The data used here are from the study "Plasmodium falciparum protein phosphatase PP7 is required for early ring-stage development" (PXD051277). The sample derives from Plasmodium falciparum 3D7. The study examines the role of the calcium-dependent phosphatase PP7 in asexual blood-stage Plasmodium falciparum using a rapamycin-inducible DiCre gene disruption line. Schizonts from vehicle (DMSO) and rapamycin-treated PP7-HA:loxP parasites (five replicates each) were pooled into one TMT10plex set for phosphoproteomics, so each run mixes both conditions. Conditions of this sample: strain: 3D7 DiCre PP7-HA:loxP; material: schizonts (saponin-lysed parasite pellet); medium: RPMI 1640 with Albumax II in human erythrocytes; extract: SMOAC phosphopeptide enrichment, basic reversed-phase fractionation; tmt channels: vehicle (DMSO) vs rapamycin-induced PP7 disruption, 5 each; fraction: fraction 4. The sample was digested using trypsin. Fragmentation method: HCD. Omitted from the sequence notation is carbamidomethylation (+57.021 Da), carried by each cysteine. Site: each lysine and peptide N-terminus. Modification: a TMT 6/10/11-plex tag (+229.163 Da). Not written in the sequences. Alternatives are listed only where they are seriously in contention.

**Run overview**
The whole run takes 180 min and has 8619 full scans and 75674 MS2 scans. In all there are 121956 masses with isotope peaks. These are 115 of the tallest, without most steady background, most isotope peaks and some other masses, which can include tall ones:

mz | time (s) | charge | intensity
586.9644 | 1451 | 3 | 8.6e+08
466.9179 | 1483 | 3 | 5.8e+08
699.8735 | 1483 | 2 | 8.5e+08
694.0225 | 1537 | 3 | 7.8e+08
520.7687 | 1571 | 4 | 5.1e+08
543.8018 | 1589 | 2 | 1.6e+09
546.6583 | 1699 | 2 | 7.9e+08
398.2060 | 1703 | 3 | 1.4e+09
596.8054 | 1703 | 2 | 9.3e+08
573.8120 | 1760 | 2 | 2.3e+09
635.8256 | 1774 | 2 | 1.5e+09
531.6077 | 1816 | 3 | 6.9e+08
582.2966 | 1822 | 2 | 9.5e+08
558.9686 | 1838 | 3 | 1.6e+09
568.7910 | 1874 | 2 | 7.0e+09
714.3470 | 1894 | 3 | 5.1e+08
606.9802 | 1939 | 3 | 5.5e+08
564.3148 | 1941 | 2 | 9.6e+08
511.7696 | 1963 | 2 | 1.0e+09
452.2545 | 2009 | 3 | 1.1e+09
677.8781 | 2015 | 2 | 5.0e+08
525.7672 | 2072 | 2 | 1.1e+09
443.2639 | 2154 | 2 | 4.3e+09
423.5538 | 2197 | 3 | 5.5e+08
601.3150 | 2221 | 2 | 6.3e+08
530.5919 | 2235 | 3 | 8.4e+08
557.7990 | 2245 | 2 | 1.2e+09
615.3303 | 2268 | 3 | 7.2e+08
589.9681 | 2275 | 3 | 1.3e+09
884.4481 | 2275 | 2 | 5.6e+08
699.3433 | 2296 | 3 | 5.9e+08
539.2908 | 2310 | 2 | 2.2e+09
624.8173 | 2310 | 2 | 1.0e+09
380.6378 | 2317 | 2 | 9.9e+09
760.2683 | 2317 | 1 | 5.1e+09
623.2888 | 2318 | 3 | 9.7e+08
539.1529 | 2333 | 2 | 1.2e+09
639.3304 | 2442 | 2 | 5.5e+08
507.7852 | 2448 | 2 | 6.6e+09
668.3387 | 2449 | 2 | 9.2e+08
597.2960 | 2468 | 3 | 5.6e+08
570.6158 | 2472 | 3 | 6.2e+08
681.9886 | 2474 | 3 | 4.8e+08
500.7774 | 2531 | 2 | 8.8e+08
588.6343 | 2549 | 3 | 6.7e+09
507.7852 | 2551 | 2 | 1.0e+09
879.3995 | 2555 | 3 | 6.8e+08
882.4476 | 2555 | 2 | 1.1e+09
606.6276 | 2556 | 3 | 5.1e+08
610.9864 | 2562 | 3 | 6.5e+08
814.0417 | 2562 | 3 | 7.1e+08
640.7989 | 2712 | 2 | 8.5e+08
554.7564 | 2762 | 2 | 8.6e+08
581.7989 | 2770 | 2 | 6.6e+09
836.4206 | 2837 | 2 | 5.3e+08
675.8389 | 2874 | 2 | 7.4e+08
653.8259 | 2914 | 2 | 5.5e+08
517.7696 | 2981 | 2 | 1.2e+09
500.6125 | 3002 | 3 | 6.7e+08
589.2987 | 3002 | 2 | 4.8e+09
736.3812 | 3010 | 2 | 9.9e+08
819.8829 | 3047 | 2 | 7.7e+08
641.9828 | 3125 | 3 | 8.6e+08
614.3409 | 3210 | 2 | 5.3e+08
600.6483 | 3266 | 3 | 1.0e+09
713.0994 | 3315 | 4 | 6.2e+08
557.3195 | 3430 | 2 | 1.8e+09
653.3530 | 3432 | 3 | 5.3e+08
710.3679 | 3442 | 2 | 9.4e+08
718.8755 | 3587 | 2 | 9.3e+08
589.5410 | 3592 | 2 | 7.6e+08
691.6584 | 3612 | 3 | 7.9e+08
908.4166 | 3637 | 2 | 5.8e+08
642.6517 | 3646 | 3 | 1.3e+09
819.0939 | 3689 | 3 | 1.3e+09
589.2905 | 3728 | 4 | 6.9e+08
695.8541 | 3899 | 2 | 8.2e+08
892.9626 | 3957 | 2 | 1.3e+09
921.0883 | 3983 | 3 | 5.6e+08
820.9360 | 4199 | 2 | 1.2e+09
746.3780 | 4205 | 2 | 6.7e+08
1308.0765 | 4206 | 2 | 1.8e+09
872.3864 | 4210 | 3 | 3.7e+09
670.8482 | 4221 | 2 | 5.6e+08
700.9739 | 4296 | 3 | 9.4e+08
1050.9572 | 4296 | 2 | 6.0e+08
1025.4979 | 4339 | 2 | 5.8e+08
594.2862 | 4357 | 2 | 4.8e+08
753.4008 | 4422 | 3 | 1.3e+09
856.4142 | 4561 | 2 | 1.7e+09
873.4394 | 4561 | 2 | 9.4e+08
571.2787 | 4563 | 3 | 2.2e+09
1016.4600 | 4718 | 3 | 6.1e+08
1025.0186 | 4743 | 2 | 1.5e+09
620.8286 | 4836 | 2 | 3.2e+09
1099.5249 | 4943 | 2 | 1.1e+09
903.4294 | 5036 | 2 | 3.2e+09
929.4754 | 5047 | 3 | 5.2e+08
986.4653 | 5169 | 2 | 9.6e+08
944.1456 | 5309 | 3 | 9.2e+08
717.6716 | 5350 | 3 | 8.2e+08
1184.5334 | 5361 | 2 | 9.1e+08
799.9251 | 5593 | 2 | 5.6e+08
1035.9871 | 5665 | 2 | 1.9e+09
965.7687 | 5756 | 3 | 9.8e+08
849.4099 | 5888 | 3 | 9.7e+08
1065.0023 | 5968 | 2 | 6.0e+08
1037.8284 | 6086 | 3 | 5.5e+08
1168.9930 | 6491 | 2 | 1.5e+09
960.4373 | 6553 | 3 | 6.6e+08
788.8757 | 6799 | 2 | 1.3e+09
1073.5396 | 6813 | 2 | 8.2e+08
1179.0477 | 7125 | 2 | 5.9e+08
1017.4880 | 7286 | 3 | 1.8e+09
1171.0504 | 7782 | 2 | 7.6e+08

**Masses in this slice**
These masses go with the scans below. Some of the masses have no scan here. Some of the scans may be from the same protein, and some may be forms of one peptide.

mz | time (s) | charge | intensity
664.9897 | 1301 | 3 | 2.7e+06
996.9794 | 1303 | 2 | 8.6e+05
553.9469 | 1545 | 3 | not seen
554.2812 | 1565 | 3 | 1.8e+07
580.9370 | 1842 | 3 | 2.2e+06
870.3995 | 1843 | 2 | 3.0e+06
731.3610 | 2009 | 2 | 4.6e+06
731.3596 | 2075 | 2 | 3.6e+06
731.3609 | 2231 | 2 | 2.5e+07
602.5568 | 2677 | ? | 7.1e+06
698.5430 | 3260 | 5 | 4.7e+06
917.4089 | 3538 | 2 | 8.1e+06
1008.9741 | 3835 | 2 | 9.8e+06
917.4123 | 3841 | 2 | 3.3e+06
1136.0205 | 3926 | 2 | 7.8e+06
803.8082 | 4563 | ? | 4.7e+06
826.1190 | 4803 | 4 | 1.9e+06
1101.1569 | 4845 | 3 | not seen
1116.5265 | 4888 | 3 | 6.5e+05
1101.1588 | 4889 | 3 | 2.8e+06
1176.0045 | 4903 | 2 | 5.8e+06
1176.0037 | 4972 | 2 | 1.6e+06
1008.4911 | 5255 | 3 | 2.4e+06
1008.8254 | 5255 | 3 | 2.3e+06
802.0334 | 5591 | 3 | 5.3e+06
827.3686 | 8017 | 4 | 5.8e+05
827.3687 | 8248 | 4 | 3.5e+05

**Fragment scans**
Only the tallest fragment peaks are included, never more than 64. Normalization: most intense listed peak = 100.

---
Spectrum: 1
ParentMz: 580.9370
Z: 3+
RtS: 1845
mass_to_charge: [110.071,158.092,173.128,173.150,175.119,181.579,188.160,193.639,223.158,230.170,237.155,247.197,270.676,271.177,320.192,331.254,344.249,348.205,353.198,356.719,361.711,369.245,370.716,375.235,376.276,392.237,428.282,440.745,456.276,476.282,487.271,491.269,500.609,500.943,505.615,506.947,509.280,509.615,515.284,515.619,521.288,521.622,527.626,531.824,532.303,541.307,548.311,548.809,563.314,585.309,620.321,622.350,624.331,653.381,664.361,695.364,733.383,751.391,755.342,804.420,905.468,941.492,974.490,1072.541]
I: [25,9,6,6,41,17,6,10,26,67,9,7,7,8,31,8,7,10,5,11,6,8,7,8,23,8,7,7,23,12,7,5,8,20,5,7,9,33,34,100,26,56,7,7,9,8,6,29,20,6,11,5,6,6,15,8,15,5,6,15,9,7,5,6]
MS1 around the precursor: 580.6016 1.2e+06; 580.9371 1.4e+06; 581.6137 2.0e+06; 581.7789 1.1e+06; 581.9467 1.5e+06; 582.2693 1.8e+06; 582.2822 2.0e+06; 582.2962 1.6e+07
Best hit: RSPS(ph)TAS(ph)TSTSLR as its M+1 isotope
Match confidence: strong
From: Plasmodium RESA N-terminal domain-containing protein (PF3D7_0401800, Q8I207)
Explained peaks:
* 175.119 = y1 +R
* 375.235 = y3 +SL
* 476.282 = y4 +T
* 563.314 = y5 +S
* 664.361 = y6 +T
* 193.639 = b1++ +R
* 237.155 = b2++ +S
* 158.092 = y1-NH3
* 271.177 = y2-NH3
* 733.383 = y7-H3PO4
* 804.420 = y8-H3PO4
* 905.468 = y9-H3PO4
* 456.276 = b2-NH3
* 320.192 = b4-H3PO4++
* 370.716 = b5-H3PO4++
* 230.170 = intact tag

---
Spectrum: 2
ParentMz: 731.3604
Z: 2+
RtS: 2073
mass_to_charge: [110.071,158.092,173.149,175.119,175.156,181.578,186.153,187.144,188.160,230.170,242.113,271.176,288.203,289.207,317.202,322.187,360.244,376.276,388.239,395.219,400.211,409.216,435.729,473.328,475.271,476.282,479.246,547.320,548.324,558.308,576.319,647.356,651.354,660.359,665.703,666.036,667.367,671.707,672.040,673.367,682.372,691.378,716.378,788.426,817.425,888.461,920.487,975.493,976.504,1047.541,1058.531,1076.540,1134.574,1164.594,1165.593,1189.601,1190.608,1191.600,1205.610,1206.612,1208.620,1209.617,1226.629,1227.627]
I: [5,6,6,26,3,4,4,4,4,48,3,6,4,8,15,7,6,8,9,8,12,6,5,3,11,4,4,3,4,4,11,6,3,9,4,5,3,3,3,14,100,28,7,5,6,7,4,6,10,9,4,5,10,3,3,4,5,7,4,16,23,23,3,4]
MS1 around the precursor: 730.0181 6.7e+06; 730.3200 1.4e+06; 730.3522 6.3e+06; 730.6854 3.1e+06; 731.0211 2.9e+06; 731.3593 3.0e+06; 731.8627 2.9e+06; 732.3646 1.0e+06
Best hit: SASTAS(ph)TASTLR
Match confidence: moderate
Also possible: SASTAST(ph)ASTLR [very weak]
From: Plasmodium RESA N-terminal domain-containing protein (PF3D7_0401800, Q8I207)
Explained peaks (best match):
* 175.119 = y1 +R
* 288.203 = y2 +L
* 476.282 = y4 +ST
* 547.320 = y5 +A
* 317.202 = b1 +S
* 388.239 = b2 +A
* 475.271 = b3 +S
* 576.319 = b4 +T
* 647.356 = b5 +A
* 158.092 = y1-NH3
* 271.176 = y2-NH3
* 788.426 = y8-H3PO4
* 976.504 = y10-H3PO4
* 1047.541 = y11-H3PO4
* 558.308 = b4-H2O
* 716.378 = b6-H3PO4
* 817.425 = b7-H3PO4
* 888.461 = b8-H3PO4
* 975.493 = b9-H3PO4
* 1076.540 = b10-H3PO4
* 289.207 = a1
* 360.244 = a2
* 548.324 = a4
* 682.372 = precursor-H3PO4++
* 230.170 = intact tag

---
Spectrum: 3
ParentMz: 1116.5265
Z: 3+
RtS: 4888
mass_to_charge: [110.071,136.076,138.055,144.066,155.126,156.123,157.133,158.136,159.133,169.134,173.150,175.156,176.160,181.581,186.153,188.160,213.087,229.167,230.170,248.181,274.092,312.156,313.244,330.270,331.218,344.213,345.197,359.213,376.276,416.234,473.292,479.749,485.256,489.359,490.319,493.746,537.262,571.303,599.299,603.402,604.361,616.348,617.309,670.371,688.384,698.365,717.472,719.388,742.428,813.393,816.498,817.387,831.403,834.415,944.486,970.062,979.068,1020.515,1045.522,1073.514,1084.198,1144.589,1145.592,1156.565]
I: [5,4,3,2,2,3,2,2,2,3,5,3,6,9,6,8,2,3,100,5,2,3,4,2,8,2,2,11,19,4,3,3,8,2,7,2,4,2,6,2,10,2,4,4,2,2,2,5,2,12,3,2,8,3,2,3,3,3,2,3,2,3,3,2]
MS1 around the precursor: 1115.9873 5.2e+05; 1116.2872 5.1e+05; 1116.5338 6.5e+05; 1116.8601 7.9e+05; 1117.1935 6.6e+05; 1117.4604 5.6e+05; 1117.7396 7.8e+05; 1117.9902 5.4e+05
Best hit: EGSNVDIT(ph)EEEEKEAESVDDNNK
Match confidence: moderate
Also possible: EGSNVDITEEEEKEAES(ph)VDDNNK [very weak]
From: Plasmodium RESA N-terminal domain-containing protein (PF3D7_0401800, Q8I207)
Explained peaks (best match):
* 376.276 = y1 +K
* 490.319 = y2 +N
* 604.361 = y3 +N
* 719.388 = y4 +D
* 834.415 = y5 +D
* 1020.515 = y7 +SV
* 359.213 = b1 +E
* 416.234 = b2 +G
* 617.309 = b4 +SN
* 831.403 = b6 +VD
* 944.486 = b7 +I
* 473.292 = y2-NH3
* 817.387 = y5-NH3
* 485.256 = b3-H2O
* 599.299 = b4-H2O
* 698.365 = b5-H2O
* 813.393 = b6-H2O
* 1156.565 = b9-H3PO4
* 331.218 = a1
* 616.348 = int EEK
* 230.170 = intact tag

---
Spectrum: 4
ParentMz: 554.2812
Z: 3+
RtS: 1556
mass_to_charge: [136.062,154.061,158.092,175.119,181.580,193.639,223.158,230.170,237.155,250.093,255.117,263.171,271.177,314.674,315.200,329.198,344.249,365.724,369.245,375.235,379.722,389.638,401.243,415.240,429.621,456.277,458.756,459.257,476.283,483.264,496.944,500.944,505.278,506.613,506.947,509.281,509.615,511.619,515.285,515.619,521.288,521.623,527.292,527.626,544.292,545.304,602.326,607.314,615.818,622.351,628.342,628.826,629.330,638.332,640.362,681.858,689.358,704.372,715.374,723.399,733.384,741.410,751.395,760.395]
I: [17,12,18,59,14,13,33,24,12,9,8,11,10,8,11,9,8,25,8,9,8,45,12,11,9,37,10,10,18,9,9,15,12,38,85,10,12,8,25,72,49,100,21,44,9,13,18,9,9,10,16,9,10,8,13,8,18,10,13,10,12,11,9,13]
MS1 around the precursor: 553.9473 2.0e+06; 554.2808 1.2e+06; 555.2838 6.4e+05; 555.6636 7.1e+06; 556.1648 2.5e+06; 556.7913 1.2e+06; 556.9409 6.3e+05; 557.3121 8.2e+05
Best hit: RSPSTASTS(ph)TSLR as its M+1 isotope
Match confidence: strong
From: Plasmodium RESA N-terminal domain-containing protein (PF3D7_0401800, Q8I207)
Explained peaks:
* 175.119 = y1 +R
* 375.235 = y3 +SL
* 476.283 = y4 +T
* 193.639 = b1++ +R
* 237.155 = b2++ +S
* 329.198 = b4++ +PS
* 379.722 = b5++ +T
* 415.240 = b6++ +A
* 458.756 = b7++ +S
* 509.281 = b8++ +T
* 158.092 = y1-NH3
* 271.177 = y2-NH3
* 459.257 = y4-NH3
* 545.304 = y5-H3PO4
* 733.384 = y7-H3PO4
* 456.277 = b2-NH3
* 640.362 = b4-NH3
* 741.410 = b5-NH3
* 521.288 = precursor-H3PO4+++
* 230.170 = intact tag
* 521.623 = precursor-H3PO4+++ M+1

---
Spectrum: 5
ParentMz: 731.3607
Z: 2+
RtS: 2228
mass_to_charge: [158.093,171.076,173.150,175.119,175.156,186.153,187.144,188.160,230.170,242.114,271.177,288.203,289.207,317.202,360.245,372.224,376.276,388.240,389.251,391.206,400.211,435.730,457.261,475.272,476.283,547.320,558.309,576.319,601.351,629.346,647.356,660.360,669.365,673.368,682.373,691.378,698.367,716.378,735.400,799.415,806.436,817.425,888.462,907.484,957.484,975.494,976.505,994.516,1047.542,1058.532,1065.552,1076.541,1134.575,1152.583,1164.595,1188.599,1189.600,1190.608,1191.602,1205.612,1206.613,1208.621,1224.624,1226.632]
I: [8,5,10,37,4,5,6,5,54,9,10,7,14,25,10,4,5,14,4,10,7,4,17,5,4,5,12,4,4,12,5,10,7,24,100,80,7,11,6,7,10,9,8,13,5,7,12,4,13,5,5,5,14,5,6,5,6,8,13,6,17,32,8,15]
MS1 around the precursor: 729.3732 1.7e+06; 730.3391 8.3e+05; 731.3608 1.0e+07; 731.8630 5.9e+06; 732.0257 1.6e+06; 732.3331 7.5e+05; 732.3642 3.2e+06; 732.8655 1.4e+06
Best hit: SAS(ph)TASTASTLR
Match confidence: moderate
Also possible: SAST(ph)ASTASTLR [very weak]; SASTAS(ph)TASTLR [very weak]
From: Plasmodium RESA N-terminal domain-containing protein (PF3D7_0401800, Q8I207)
Explained peaks (best match):
* 175.119 = y1 +R
* 288.203 = y2 +L
* 389.251 = y3 +T
* 476.283 = y4 +S
* 547.320 = y5 +A
* 735.400 = y7 +ST
* 806.436 = y8 +A
* 907.484 = y9 +T
* 317.202 = b1 +S
* 388.240 = b2 +A
* 158.093 = y1-NH3
* 271.177 = y2-NH3
* 372.224 = y3-NH3
* 976.505 = y10-H3PO4
* 1047.542 = y11-H3PO4
* 457.261 = b3-H3PO4
* 558.309 = b4-H3PO4
* 629.346 = b5-H3PO4
* 716.378 = b6-H3PO4
* 817.425 = b7-H3PO4
* 888.462 = b8-H3PO4
* 975.494 = b9-H3PO4
* 1076.541 = b10-H3PO4
* 289.207 = a1
* 360.245 = a2
* 682.373 = precursor-H3PO4++
* 230.170 = intact tag

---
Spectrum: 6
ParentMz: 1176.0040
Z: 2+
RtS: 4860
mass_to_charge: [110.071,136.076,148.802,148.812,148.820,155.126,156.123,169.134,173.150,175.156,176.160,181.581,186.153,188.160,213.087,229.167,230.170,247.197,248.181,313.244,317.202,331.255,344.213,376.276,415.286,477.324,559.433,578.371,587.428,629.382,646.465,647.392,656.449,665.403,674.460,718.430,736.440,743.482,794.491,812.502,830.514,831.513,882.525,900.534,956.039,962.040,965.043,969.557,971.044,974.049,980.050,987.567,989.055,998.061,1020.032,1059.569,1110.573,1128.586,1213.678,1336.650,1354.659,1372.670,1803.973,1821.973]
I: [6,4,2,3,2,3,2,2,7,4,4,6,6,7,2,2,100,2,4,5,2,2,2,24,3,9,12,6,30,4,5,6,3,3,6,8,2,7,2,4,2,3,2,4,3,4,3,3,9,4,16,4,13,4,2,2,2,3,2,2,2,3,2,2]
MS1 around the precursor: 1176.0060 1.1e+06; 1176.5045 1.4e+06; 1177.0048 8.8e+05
Best hit: KSS(ph)SCS(ph)S(ph)LAS(ph)TTK
Match confidence: weak
Also possible: KSSS(ph)CS(ph)S(ph)LAS(ph)TTK [very weak]; KSS(ph)S(ph)CS(ph)S(ph)LASTTK [very weak]
From: Plasmodium RESA N-terminal domain-containing protein (PF3D7_0401800, Q8I207), if the peptide is right
Explained peaks (best match):
* 376.276 = y1 +K
* 477.324 = y2 +T
* 578.371 = y3 +T
* 587.428 = b1 +K
* 674.460 = b2 +S
* 647.392 = y4-H3PO4
* 718.430 = y5-H3PO4
* 831.513 = y6-H3PO4
* 656.449 = b2-H2O
* 743.482 = b3-H3PO4
* 830.514 = b4-H3PO4
* 559.433 = a1
* 646.465 = a2
* 230.170 = intact tag

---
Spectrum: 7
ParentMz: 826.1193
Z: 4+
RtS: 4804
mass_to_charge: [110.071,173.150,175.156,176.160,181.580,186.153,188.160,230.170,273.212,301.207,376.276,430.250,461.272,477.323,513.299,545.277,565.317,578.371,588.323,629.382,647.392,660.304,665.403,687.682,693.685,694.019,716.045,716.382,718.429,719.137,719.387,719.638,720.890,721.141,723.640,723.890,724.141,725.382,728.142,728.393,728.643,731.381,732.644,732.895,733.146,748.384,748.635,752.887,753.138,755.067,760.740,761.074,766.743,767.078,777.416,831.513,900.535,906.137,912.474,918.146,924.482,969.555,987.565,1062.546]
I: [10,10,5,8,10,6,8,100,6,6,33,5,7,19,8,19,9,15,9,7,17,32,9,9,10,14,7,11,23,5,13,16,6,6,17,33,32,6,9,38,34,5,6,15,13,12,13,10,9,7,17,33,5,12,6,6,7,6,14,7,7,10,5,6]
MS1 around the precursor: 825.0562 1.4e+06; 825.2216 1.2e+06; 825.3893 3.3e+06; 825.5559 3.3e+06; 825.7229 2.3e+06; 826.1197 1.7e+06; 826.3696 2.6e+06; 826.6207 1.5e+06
Best hit: AEDDYKKSS(ph)S(ph)CSS(ph)LAS(ph)TTK
Match confidence: very weak
Also possible: AEDDYKKSSS(ph)CS(ph)S(ph)LAS(ph)TTK [very weak]; AEDDYKKS(ph)S(ph)S(ph)CSSLAS(ph)TTK [very weak]; AEDDYKKS(ph)S(ph)SCSS(ph)LAS(ph)TTK [very weak]
From: Plasmodium RESA N-terminal domain-containing protein (PF3D7_0401800, Q8I207), if the peptide is right
Explained peaks (best match):
* 376.276 = y1 +K
* 477.323 = y2 +T
* 578.371 = y3 +T
* 301.207 = b1 +A
* 430.250 = b2 +E
* 545.277 = b3 +D
* 660.304 = b4 +D
* 513.299 = b7+++ +YKK
* 647.392 = y4-H3PO4
* 718.429 = y5-H3PO4
* 831.513 = y6-H3PO4
* 273.212 = a1
* 969.555 = int KKSS(ph)
* 230.170 = intact tag

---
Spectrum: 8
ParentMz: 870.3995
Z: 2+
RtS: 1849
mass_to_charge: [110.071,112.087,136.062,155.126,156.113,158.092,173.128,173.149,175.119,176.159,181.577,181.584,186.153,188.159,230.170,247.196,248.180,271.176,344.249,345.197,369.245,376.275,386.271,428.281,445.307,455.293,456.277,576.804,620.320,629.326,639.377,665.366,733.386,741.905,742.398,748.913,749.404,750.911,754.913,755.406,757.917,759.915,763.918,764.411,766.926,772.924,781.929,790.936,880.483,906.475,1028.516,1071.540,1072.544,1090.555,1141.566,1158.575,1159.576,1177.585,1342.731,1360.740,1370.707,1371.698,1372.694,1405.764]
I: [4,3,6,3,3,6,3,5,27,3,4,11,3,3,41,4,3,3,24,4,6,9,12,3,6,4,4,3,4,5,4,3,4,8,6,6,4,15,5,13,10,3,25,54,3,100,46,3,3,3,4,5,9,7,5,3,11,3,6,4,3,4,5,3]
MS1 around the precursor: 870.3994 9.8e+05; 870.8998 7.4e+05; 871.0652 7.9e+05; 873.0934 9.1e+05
Best hit: RS(ph)PSTASTS(ph)TSLR
Match confidence: very weak
Also possible: RS(ph)PSTASTSTS(ph)LR [very weak]; RS(ph)PSTAS(ph)TSTSLR [very weak]; RS(ph)PSTASTST(ph)SLR [very weak]
From: Plasmodium RESA N-terminal domain-containing protein (PF3D7_0401800, Q8I207), if the peptide is right
Explained peaks (best match):
* 175.119 = y1 +R
* 386.271 = b1 +R
* 158.092 = y1-NH3
* 271.176 = y2-NH3
* 733.386 = y7-H3PO4
* 455.293 = b2-H3PO4
* 639.377 = b4-H3PO4
* 112.087 = immonium R-NH3
* 230.170 = intact tag

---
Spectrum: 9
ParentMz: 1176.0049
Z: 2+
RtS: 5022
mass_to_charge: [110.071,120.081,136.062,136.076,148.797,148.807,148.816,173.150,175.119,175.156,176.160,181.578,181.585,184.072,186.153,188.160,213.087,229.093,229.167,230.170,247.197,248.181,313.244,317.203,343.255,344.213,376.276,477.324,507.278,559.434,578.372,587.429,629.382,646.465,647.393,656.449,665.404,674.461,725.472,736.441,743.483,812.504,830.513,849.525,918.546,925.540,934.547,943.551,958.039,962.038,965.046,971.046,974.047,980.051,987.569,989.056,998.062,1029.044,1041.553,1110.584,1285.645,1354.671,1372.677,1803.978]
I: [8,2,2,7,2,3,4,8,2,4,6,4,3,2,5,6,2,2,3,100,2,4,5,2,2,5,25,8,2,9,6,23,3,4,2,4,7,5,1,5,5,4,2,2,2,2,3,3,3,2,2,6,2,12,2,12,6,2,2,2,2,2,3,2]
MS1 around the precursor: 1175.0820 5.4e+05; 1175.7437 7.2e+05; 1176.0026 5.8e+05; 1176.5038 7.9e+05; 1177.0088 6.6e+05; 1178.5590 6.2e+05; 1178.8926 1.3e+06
Best hit: KSS(ph)S(ph)CS(ph)S(ph)LASTTK
Match confidence: strong
Also possible: KS(ph)SS(ph)CS(ph)S(ph)LASTTK [very weak]
From: Plasmodium RESA N-terminal domain-containing protein (PF3D7_0401800, Q8I207)
Explained peaks (best match):
* 376.276 = y1 +K
* 477.324 = y2 +T
* 578.372 = y3 +T
* 665.404 = y4 +S
* 736.441 = y5 +A
* 849.525 = y6 +L
* 587.429 = b1 +K
* 674.461 = b2 +S
* 647.393 = y4-H2O
* 918.546 = y7-H3PO4
* 656.449 = b2-H2O
* 743.483 = b3-H3PO4
* 559.434 = a1
* 646.465 = a2
* 230.170 = intact tag

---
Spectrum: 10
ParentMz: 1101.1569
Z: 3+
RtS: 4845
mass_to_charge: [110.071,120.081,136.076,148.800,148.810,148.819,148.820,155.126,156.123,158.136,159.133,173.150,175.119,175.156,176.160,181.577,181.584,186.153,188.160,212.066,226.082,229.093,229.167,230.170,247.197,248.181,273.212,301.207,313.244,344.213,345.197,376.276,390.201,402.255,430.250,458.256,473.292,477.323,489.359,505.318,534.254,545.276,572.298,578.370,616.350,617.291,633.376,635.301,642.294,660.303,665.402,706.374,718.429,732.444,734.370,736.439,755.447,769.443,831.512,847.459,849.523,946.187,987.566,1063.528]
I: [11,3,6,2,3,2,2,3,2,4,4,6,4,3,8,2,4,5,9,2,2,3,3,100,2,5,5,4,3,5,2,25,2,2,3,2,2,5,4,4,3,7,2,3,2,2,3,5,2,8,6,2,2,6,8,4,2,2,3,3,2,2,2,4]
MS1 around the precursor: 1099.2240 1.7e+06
Best hit: AEDDYKKSS(ph)S(ph)CS(ph)S(ph)LASTTK
Match confidence: very weak
Also possible: AEDDYKKS(ph)SS(ph)CS(ph)S(ph)LASTTK [very weak]; AEDDYKKS(ph)S(ph)S(ph)CSS(ph)LASTTK [very weak]; AEDDYKKS(ph)S(ph)SCS(ph)S(ph)LASTTK [very weak]
From: Plasmodium RESA N-terminal domain-containing protein (PF3D7_0401800, Q8I207), if the peptide is right
Explained peaks (best match):
* 376.276 = y1 +K
* 477.323 = y2 +T
* 578.370 = y3 +T
* 665.402 = y4 +S
* 736.439 = y5 +A
* 849.523 = y6 +L
* 301.207 = b1 +A
* 430.250 = b2 +E
* 545.276 = b3 +D
* 660.303 = b4 +D
* 769.443 = b7++ +YKK
* 718.429 = y5-H2O
* 831.512 = y6-H2O
* 642.294 = b4-H2O
* 273.212 = a1
* 402.255 = a2
* 136.076 = immonium Y
* 230.170 = intact tag

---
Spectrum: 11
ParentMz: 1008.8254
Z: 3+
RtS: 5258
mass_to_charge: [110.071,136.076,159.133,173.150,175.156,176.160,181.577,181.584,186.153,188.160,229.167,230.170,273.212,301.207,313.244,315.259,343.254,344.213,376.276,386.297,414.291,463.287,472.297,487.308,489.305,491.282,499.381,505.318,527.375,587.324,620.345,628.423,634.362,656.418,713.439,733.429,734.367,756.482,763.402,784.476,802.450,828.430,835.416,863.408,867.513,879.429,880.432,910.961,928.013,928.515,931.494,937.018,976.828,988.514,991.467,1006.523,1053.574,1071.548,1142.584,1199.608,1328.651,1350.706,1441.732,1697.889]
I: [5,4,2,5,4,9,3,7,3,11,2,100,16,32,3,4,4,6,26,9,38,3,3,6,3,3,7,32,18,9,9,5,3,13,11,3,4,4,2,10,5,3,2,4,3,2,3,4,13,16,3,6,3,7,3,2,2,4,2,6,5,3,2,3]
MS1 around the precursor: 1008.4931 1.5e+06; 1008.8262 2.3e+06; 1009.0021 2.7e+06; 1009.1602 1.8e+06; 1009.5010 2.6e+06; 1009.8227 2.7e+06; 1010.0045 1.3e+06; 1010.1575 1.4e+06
Best hit: LEDYEKEGSNVDIT(ph)EEEEK as its M+1 isotope
Match confidence: weak
Also possible: LEDYEKEGS(ph)NVDITEEEEK as its M+1 isotope [very weak]
From: Plasmodium RESA N-terminal domain-containing protein (PF3D7_0401800, Q8I207)
Explained peaks (best match):
* 376.276 = y1 +K
* 505.318 = y2 +E
* 634.362 = y3 +E
* 763.402 = y4 +E
* 343.254 = b1 +L
* 472.297 = b2 +E
* 587.324 = b3 +D
* 879.429 = b5 +YE
* 487.308 = y2-H2O
* 315.259 = a1
* 136.076 = immonium Y
* 230.170 = intact tag
* 880.432 = b5 M+1

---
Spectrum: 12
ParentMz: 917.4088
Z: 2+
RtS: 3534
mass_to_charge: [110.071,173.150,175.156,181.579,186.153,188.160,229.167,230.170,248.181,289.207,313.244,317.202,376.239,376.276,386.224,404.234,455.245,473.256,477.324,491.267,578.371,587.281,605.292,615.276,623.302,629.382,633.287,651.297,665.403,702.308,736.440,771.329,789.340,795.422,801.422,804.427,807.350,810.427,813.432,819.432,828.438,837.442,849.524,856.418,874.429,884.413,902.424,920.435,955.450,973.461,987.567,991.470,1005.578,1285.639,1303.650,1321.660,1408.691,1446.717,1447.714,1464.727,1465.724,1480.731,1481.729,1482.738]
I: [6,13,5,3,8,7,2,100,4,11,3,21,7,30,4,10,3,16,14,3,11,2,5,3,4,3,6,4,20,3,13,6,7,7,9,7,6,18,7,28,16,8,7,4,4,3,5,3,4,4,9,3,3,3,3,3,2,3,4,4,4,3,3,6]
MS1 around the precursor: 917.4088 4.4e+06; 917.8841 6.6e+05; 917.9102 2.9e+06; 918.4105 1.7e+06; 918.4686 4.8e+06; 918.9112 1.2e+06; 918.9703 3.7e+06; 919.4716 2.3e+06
Against scan 9, this peptide measures about 517.19 Da lighter. Recurring here: scan 9's y1, y2, y3, y4, y5 and y6.
Best hit: SSSCS(ph)S(ph)LASTTK
Match confidence: moderate
Also possible: SSS(ph)CSS(ph)LASTTK [very weak]; SSS(ph)CS(ph)SLASTTK [very weak]
From: Plasmodium RESA N-terminal domain-containing protein (PF3D7_0401800, Q8I207)
Explained peaks (best match):
* 376.276 = y1 +K
* 477.324 = y2 +T
* 578.371 = y3 +T
* 665.403 = y4 +S
* 736.440 = y5 +A
* 849.524 = y6 +L
* 317.202 = b1 +S
* 404.234 = b2 +S
* 491.267 = b3 +S
* 651.297 = b4 +C
* 386.224 = b2-H2O
* 473.256 = b3-H2O
* 633.287 = b4-H2O
* 289.207 = a1
* 376.239 = a2
* 623.302 = a4
* 230.170 = intact tag

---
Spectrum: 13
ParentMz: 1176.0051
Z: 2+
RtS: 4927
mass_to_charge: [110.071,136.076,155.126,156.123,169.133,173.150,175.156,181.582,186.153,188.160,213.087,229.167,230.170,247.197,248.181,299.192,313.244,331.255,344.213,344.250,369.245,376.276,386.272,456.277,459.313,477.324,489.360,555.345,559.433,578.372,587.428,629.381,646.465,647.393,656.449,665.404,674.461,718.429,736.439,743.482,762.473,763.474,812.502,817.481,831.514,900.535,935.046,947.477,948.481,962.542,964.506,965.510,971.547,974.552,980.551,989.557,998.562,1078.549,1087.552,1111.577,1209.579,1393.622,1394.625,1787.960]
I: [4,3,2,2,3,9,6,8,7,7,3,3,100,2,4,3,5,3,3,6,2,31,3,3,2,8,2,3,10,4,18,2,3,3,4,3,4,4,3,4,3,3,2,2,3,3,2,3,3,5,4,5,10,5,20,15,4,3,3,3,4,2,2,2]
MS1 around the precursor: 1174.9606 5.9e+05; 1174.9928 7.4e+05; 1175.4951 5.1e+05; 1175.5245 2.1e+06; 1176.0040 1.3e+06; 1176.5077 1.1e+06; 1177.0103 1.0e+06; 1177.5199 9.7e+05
The same precursor as scan 9, but 2 min earlier. Recurring here: scan 9's b1, b2, y1, y2, y3, y4 and y5.
Best hit: KSS(ph)S(ph)CS(ph)S(ph)LASTTK
Match confidence: weak
Also possible: KSS(ph)S(ph)CSS(ph)LAS(ph)TTK [very weak]; KSS(ph)SCS(ph)S(ph)LAS(ph)TTK [very weak]; KSS(ph)S(ph)CS(ph)SLAS(ph)TTK [very weak]
From: Plasmodium RESA N-terminal domain-containing protein (PF3D7_0401800, Q8I207), if the peptide is right
Explained peaks (best match):
* 376.276 = y1 +K
* 477.324 = y2 +T
* 578.372 = y3 +T
* 665.404 = y4 +S
* 736.439 = y5 +A
* 587.428 = b1 +K
* 674.461 = b2 +S
* 459.313 = y2-H2O
* 647.393 = y4-H2O
* 718.429 = y5-H2O
* 831.514 = y6-H2O
* 656.449 = b2-H2O
* 743.482 = b3-H3PO4
* 559.433 = a1
* 646.465 = a2
* 230.170 = intact tag

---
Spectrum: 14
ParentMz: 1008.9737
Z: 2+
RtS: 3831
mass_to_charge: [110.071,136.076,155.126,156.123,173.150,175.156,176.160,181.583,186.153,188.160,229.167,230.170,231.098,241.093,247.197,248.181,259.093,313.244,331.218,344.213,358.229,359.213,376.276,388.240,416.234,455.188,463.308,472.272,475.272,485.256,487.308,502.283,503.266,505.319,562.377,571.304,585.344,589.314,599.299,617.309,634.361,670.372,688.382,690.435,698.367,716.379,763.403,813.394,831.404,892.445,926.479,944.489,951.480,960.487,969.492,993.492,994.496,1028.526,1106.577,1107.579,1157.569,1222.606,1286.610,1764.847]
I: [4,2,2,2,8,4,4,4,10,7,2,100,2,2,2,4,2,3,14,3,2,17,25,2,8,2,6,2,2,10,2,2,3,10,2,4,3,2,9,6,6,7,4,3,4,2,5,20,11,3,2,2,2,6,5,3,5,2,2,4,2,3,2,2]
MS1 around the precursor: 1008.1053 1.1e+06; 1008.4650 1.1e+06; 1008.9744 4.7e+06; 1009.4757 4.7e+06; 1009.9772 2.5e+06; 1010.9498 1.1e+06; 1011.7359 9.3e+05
Best hit: EGSNVDIT(ph)EEEEK
Match confidence: very strong
From: Plasmodium RESA N-terminal domain-containing protein (PF3D7_0401800, Q8I207)
Explained peaks:
* 376.276 = y1 +K
* 505.319 = y2 +E
* 634.361 = y3 +E
* 763.403 = y4 +E
* 892.445 = y5 +E
* 359.213 = b1 +E
* 416.234 = b2 +G
* 503.266 = b3 +S
* 617.309 = b4 +N
* 716.379 = b5 +V
* 831.404 = b6 +D
* 944.489 = b7 +I
* 487.308 = y2-H2O
* 485.256 = b3-H2O
* 599.299 = b4-H2O
* 698.367 = b5-H2O
* 813.394 = b6-H2O
* 926.479 = b7-H2O
* 331.218 = a1
* 388.240 = a2
* 475.272 = a3
* 589.314 = a4
* 688.382 = a5
* 231.098 = int EE-CO
* 259.093 = int EE
* 230.170 = intact tag

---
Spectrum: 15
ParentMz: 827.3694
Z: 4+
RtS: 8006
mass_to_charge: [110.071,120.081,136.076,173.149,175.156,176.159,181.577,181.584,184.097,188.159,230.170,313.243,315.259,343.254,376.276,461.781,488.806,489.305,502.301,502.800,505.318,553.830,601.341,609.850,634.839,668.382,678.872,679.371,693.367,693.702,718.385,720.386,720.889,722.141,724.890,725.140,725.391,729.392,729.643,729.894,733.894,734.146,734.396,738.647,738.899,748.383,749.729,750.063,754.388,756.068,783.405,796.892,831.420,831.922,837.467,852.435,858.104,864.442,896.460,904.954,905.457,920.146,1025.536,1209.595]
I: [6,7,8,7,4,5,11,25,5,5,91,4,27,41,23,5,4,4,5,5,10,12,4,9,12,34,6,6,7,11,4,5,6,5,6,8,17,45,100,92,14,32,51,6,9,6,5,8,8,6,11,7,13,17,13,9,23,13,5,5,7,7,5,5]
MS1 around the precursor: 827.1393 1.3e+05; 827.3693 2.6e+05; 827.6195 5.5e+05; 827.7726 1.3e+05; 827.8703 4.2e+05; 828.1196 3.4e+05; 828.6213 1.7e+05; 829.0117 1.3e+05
Best hit: LPS(ph)TGS(ph)TIRFPS(ph)TGS(ph)SRLEDYEK
Match confidence: very weak
Also possible: LPS(ph)T(ph)GSTIRFPS(ph)TGS(ph)SRLEDYEK [very weak]; LPS(ph)TGST(ph)IRFPS(ph)TGS(ph)SRLEDYEK [very weak]; LPST(ph)GS(ph)TIRFPS(ph)TGS(ph)SRLEDYEK [very weak]
From: Plasmodium RESA N-terminal domain-containing protein (PF3D7_0401800, Q8I207), if the peptide is right
Explained peaks (best match):
* 376.276 = y1 +K
* 505.318 = y2 +E
* 668.382 = y3 +Y
* 783.405 = y4 +D
* 1025.536 = y6 +LE
* 634.839 = y8++ +SR
* 343.254 = b1 +L
* 748.383 = y11-H3PO4++
* 315.259 = a1
* 120.081 = immonium F
* 136.076 = immonium Y
* 230.170 = intact tag

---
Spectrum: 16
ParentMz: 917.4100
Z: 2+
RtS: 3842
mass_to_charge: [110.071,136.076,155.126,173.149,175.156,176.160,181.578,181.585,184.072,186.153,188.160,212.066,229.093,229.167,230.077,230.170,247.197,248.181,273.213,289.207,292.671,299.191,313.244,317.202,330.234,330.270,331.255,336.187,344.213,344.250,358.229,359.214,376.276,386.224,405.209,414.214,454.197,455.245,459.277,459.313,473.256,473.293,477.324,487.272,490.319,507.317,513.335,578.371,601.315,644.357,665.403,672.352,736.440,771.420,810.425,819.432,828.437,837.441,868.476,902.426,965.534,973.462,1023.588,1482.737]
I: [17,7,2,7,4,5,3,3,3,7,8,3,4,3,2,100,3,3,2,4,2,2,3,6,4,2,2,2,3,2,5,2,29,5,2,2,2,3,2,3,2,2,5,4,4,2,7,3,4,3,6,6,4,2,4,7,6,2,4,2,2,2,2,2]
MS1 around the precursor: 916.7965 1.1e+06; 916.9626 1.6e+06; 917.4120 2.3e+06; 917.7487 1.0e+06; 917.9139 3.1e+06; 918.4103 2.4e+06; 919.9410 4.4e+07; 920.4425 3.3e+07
Best hit: SS(ph)SCS(ph)SLASTTK
Match confidence: very weak
Also possible: SS(ph)SCSS(ph)LASTTK [very weak]; SS(ph)S(ph)CSSLASTTK [very weak]; SSS(ph)CSS(ph)LASTTK [very weak]
From: Plasmodium RESA N-terminal domain-containing protein (PF3D7_0401800, Q8I207), if the peptide is right
Explained peaks (best match):
* 376.276 = y1 +K
* 477.324 = y2 +T
* 578.371 = y3 +T
* 665.403 = y4 +S
* 736.440 = y5 +A
* 317.202 = b1 +S
* 459.313 = y2-H2O
* 386.224 = b2-H3PO4
* 473.256 = b3-H3PO4
* 289.207 = a1
* 230.170 = intact tag

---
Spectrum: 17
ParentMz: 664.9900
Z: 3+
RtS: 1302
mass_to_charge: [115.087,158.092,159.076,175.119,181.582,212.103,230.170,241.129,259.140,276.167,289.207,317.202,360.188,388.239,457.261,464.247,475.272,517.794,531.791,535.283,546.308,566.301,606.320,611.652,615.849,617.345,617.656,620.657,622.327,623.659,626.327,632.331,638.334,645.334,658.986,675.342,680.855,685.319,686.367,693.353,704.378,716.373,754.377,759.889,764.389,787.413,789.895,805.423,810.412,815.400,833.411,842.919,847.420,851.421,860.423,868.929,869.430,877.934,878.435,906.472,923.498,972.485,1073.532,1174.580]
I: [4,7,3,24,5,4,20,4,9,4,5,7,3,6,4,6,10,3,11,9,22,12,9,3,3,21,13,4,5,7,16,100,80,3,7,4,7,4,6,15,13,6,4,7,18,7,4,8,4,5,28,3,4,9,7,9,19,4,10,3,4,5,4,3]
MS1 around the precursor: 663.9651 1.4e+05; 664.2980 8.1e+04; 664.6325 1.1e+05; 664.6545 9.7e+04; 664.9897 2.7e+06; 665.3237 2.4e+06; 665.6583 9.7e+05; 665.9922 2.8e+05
Best hit: SASAASTTRS(ph)ASAASTTR
Match confidence: very strong
From: Plasmodium RESA N-terminal domain-containing protein (PF3D7_0401800, Q8I207)
Explained peaks:
* 175.119 = y1 +R
* 276.167 = y2 +T
* 464.247 = y4 +ST
* 535.283 = y5 +A
* 606.320 = y6 +A
* 693.353 = y7 +S
* 764.389 = y8 +A
* 317.202 = b1 +S
* 388.239 = b2 +A
* 475.272 = b3 +S
* 546.308 = b4 +A
* 617.345 = b5 +A
* 704.378 = b6 +S
* 805.423 = b7 +T
* 906.472 = b8 +T
* 531.791 = b9++ +R
* 158.092 = y1-NH3
* 259.140 = y2-NH3
* 360.188 = y3-NH3
* 675.342 = y7-H2O
* 833.411 = y9-H3PO4
* 754.377 = y16-H3PO4++
* 789.895 = y17-H3PO4++
* 457.261 = b3-H2O
* 686.367 = b6-H2O
* 787.413 = b7-H2O
* 566.301 = b10-H3PO4++
* 645.334 = b12-H3PO4++
* 685.319 = b12-H2O++
* 680.855 = b13-H3PO4++
* 716.373 = b14-H3PO4++
* 759.889 = b15-H3PO4++
* 810.412 = b16-H3PO4++
* 289.207 = a1
* 632.331 = precursor-H3PO4+++
* 658.986 = precursor-H2O+++
* 159.076 = int AS
* 230.170 = intact tag

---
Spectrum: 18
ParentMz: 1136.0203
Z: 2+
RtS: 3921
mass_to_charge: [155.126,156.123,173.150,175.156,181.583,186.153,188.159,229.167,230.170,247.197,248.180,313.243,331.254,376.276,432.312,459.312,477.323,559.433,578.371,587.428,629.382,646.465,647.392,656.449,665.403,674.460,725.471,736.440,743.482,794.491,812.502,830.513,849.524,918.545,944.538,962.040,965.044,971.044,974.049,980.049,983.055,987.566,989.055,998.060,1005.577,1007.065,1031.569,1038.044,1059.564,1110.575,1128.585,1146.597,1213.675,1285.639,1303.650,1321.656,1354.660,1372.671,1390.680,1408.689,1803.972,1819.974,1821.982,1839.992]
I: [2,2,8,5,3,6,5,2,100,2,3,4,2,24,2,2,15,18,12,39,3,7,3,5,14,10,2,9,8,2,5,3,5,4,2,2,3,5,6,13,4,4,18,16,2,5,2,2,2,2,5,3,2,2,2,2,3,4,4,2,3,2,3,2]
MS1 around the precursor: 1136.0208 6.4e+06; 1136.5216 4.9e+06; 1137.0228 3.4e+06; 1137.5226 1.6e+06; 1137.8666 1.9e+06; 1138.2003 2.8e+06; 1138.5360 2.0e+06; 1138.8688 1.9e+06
Best hit: KSS(ph)S(ph)CSS(ph)LASTTK
Match confidence: weak
Also possible: KSS(ph)SCS(ph)S(ph)LASTTK [very weak]; KSSS(ph)CS(ph)S(ph)LASTTK [very weak]
From: Plasmodium RESA N-terminal domain-containing protein (PF3D7_0401800, Q8I207)
Explained peaks (best match):
* 376.276 = y1 +K
* 477.323 = y2 +T
* 578.371 = y3 +T
* 665.403 = y4 +S
* 736.440 = y5 +A
* 849.524 = y6 +L
* 587.428 = b1 +K
* 674.460 = b2 +S
* 459.312 = y2-H2O
* 647.392 = y4-H2O
* 918.545 = y7-H3PO4
* 1005.577 = y8-H3PO4
* 656.449 = b2-H2O
* 743.482 = b3-H3PO4
* 559.433 = a1
* 646.465 = a2
* 230.170 = intact tag

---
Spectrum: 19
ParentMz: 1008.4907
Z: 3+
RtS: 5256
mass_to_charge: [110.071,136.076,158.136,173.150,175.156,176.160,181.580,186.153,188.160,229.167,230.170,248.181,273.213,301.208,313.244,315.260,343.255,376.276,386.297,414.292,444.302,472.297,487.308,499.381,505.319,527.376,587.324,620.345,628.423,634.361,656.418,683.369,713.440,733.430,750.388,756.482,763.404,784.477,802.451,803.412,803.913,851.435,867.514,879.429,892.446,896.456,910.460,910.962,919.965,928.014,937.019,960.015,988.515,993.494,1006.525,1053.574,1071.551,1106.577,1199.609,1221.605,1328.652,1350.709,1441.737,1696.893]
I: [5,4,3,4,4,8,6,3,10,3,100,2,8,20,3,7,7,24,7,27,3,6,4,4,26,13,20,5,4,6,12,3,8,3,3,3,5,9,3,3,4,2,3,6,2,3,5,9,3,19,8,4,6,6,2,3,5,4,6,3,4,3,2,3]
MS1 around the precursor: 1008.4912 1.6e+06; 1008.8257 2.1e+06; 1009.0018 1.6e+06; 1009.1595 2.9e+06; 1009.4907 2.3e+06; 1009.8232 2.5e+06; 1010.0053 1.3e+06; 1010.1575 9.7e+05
Compared with scan 14, this peptide measures about 1006.52 Da heavier. Shared peaks include that scan's y1, y2, y3, y4 and y5.
Best hit: LEDYEKEGS(ph)NVDITEEEEK
Match confidence: very strong
From: Plasmodium RESA N-terminal domain-containing protein (PF3D7_0401800, Q8I207)
Explained peaks:
* 376.276 = y1 +K
* 505.319 = y2 +E
* 634.361 = y3 +E
* 763.404 = y4 +E
* 892.446 = y5 +E
* 993.494 = y6 +T
* 1106.577 = y7 +I
* 1221.605 = y8 +D
* 343.255 = b1 +L
* 472.297 = b2 +E
* 587.324 = b3 +D
* 750.388 = b4 +Y
* 879.429 = b5 +E
* 683.369 = b7++ +KE
* 487.308 = y2-H2O
* 803.412 = b10-H3PO4++
* 910.460 = b12-H3PO4++
* 315.260 = a1
* 444.302 = a2
* 851.435 = a5
* 136.076 = immonium Y
* 230.170 = intact tag
* 803.913 = b10-H3PO4++ M+1
* 910.962 = b12-H3PO4++ M+1

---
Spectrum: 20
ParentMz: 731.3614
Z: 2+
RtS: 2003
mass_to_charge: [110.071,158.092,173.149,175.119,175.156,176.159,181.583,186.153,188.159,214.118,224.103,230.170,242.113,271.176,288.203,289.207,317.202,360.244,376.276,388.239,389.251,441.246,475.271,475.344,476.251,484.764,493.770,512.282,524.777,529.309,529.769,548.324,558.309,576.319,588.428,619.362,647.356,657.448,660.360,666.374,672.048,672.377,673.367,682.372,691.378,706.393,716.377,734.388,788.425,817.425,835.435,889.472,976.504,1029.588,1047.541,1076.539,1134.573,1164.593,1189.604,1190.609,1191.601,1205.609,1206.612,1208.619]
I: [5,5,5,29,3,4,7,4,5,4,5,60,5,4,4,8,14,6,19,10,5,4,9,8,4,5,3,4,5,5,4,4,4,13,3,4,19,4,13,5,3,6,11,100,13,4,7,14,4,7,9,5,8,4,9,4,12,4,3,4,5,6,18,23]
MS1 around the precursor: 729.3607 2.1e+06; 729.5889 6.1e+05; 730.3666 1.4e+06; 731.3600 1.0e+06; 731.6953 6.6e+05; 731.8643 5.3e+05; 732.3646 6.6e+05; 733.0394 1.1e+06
Best hit: SASTASTAS(ph)TLR
Match confidence: strong
From: Plasmodium RESA N-terminal domain-containing protein (PF3D7_0401800, Q8I207)
Explained peaks:
* 175.119 = y1 +R
* 288.203 = y2 +L
* 389.251 = y3 +T
* 317.202 = b1 +S
* 388.239 = b2 +A
* 475.271 = b3 +S
* 576.319 = b4 +T
* 647.356 = b5 +A
* 734.388 = b6 +S
* 835.435 = b7 +T
* 158.092 = y1-NH3
* 271.176 = y2-NH3
* 529.309 = y5-H3PO4
* 788.425 = y8-H3PO4
* 889.472 = y9-H3PO4
* 976.504 = y10-H3PO4
* 1047.541 = y11-H3PO4
* 558.309 = b4-H2O
* 716.377 = b6-H2O
* 817.425 = b7-H2O
* 1076.539 = b10-H3PO4
* 289.207 = a1
* 360.244 = a2
* 548.324 = a4
* 619.362 = a5
* 706.393 = a6
* 682.372 = precursor-H3PO4++
* 230.170 = intact tag

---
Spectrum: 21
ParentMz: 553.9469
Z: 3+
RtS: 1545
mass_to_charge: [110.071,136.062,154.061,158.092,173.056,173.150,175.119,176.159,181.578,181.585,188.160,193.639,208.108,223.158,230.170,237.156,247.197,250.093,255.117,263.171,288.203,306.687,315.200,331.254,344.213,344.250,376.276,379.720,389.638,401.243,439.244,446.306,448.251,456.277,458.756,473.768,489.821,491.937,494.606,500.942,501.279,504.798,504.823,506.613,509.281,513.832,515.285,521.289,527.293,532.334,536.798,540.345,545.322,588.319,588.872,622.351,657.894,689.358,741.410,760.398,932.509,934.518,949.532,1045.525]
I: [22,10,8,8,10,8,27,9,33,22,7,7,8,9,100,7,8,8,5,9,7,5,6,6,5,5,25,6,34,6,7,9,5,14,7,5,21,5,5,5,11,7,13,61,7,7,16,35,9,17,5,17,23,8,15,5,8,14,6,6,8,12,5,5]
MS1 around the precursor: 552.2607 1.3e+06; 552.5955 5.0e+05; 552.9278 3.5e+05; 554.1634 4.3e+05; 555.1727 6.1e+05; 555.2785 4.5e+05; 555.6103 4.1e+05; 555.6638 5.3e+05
Best hit: RSPSTASTS(ph)TSLR
Match confidence: very weak
Also possible: RSPSTASTSTS(ph)LR [very weak]; RSPSTASTST(ph)SLR [very weak]; RSPSTAST(ph)STSLR [very weak]
From: Plasmodium RESA N-terminal domain-containing protein (PF3D7_0401800, Q8I207)
Explained peaks (best match):
* 175.119 = y1 +R
* 288.203 = y2 +L
* 193.639 = b1++ +R
* 237.156 = b2++ +S
* 379.720 = b5++ +PST
* 458.756 = b7++ +AS
* 509.281 = b8++ +T
* 158.092 = y1-NH3
* 456.277 = b2-NH3
* 741.410 = b5-NH3
* 521.289 = precursor-H3PO4+++
* 230.170 = intact tag

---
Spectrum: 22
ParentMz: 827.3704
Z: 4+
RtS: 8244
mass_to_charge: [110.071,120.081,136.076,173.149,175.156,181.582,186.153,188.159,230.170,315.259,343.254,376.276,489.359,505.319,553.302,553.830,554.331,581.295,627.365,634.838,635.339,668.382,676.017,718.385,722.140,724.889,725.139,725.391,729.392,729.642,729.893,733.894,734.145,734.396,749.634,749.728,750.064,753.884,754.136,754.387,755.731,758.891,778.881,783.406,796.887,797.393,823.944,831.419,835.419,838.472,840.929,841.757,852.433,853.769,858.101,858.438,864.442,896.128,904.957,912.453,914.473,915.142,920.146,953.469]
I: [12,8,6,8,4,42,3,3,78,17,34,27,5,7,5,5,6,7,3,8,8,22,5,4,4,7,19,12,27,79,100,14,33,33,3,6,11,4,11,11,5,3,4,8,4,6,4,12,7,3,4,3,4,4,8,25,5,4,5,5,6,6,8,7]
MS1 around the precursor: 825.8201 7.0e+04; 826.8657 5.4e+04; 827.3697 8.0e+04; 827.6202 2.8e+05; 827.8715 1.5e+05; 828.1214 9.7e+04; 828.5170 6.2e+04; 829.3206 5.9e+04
Best hit: none found

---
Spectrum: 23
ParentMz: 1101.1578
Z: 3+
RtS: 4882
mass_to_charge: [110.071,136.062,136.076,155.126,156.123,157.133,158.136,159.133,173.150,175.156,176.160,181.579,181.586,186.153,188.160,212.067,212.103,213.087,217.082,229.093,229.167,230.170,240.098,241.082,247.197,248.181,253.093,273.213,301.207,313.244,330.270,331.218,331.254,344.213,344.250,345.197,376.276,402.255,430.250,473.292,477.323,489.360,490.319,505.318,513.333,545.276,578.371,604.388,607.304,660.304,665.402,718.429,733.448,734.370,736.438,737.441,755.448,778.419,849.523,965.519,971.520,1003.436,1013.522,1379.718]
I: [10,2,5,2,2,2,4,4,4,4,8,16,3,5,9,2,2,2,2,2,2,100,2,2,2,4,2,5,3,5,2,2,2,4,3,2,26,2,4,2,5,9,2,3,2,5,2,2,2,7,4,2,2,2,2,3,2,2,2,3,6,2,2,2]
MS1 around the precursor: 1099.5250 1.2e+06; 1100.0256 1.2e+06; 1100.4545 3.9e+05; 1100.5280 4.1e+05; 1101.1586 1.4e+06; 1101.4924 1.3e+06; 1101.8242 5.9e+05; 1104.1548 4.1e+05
Best hit: AEDDYKKS(ph)S(ph)S(ph)CSS(ph)LASTTK
Match confidence: very weak
Also possible: AEDDYKKSS(ph)S(ph)CS(ph)S(ph)LASTTK [very weak]; AEDDYKKS(ph)S(ph)SCS(ph)S(ph)LASTTK [very weak]; AEDDYKKS(ph)S(ph)S(ph)CS(ph)SLASTTK [very weak]
From: Plasmodium RESA N-terminal domain-containing protein (PF3D7_0401800, Q8I207), if the peptide is right
Explained peaks (best match):
* 376.276 = y1 +K
* 477.323 = y2 +T
* 578.371 = y3 +T
* 665.402 = y4 +S
* 736.438 = y5 +A
* 849.523 = y6 +L
* 301.207 = b1 +A
* 430.250 = b2 +E
* 545.276 = b3 +D
* 660.304 = b4 +D
* 718.429 = y5-H2O
* 273.213 = a1
* 402.255 = a2
* 136.076 = immonium Y
* 230.170 = intact tag

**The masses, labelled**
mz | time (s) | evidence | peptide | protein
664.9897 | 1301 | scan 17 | SASAASTTRS(ph)ASAASTTR | Plasmodium RESA N-terminal domain-containing protein (Q8I207)
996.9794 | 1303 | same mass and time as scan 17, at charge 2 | SASAASTTRS(ph)ASAASTTR | Plasmodium RESA N-terminal domain-containing protein (Q8I207)
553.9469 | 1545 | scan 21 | RSPSTASTS(ph)TSLR (site uncertain) | Plasmodium RESA N-terminal domain-containing protein (Q8I207)
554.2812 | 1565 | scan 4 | RSPSTASTS(ph)TSLR as its M+1 isotope | Plasmodium RESA N-terminal domain-containing protein (Q8I207)
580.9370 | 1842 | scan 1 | RSPS(ph)TAS(ph)TSTSLR as its M+1 isotope | Plasmodium RESA N-terminal domain-containing protein (Q8I207)
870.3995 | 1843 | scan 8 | RS(ph)PSTASTS(ph)TSLR (only a guess) | Plasmodium RESA N-terminal domain-containing protein (Q8I207), if the peptide is right
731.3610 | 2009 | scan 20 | SASTASTAS(ph)TLR | Plasmodium RESA N-terminal domain-containing protein (Q8I207)
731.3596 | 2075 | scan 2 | SASTAS(ph)TASTLR (site uncertain) | Plasmodium RESA N-terminal domain-containing protein (Q8I207)
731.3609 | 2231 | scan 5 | SAS(ph)TASTASTLR (site uncertain) | Plasmodium RESA N-terminal domain-containing protein (Q8I207)
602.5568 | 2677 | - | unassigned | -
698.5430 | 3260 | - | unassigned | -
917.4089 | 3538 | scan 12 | SSSCS(ph)S(ph)LASTTK (site uncertain) | Plasmodium RESA N-terminal domain-containing protein (Q8I207)
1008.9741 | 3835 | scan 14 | EGSNVDIT(ph)EEEEK | Plasmodium RESA N-terminal domain-containing protein (Q8I207)
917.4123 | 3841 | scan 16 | SS(ph)SCS(ph)SLASTTK (only a guess) | Plasmodium RESA N-terminal domain-containing protein (Q8I207), if the peptide is right
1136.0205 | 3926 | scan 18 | KSS(ph)S(ph)CSS(ph)LASTTK (site uncertain) | Plasmodium RESA N-terminal domain-containing protein (Q8I207)
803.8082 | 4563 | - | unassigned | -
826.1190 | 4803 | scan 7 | AEDDYKKSS(ph)S(ph)CSS(ph)LAS(ph)TTK (only a guess) | Plasmodium RESA N-terminal domain-containing protein (Q8I207), if the peptide is right
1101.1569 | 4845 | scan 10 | AEDDYKKSS(ph)S(ph)CS(ph)S(ph)LASTTK (only a guess) | Plasmodium RESA N-terminal domain-containing protein (Q8I207), if the peptide is right
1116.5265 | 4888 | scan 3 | EGSNVDIT(ph)EEEEKEAESVDDNNK (site uncertain) | Plasmodium RESA N-terminal domain-containing protein (Q8I207)
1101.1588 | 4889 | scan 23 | AEDDYKKS(ph)S(ph)S(ph)CSS(ph)LASTTK (only a guess) | Plasmodium RESA N-terminal domain-containing protein (Q8I207), if the peptide is right
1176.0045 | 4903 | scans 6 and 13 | KSS(ph)S(ph)CS(ph)S(ph)LASTTK (uncertain) | Plasmodium RESA N-terminal domain-containing protein (Q8I207), if the peptide is right
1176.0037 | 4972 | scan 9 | KSS(ph)S(ph)CS(ph)S(ph)LASTTK (site uncertain) | Plasmodium RESA N-terminal domain-containing protein (Q8I207)
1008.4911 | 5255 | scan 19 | LEDYEKEGS(ph)NVDITEEEEK | Plasmodium RESA N-terminal domain-containing protein (Q8I207)
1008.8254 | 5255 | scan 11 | LEDYEKEGSNVDIT(ph)EEEEK as its M+1 isotope (site uncertain) | Plasmodium RESA N-terminal domain-containing protein (Q8I207)
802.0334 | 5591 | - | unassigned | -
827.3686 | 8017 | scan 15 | LPS(ph)TGS(ph)TIRFPS(ph)TGS(ph)SRLEDYEK (only a guess) | Plasmodium RESA N-terminal domain-containing protein (Q8I207), if the peptide is right
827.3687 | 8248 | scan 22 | unassigned | -

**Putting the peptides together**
- Scans 1, 2, 3, 4, 5, 9, 11, 12, 14, 17, 18, 19, 20 and 21: 8 peptides of Plasmodium RESA N-terminal domain-containing protein (PF3D7_0401800, Q8I207). These scans cover residues 59-96, 133-150 and 294-322 of its 560 residues. Scans 6, 7, 8, 10, 13, 15, 16 and 23 may belong here too.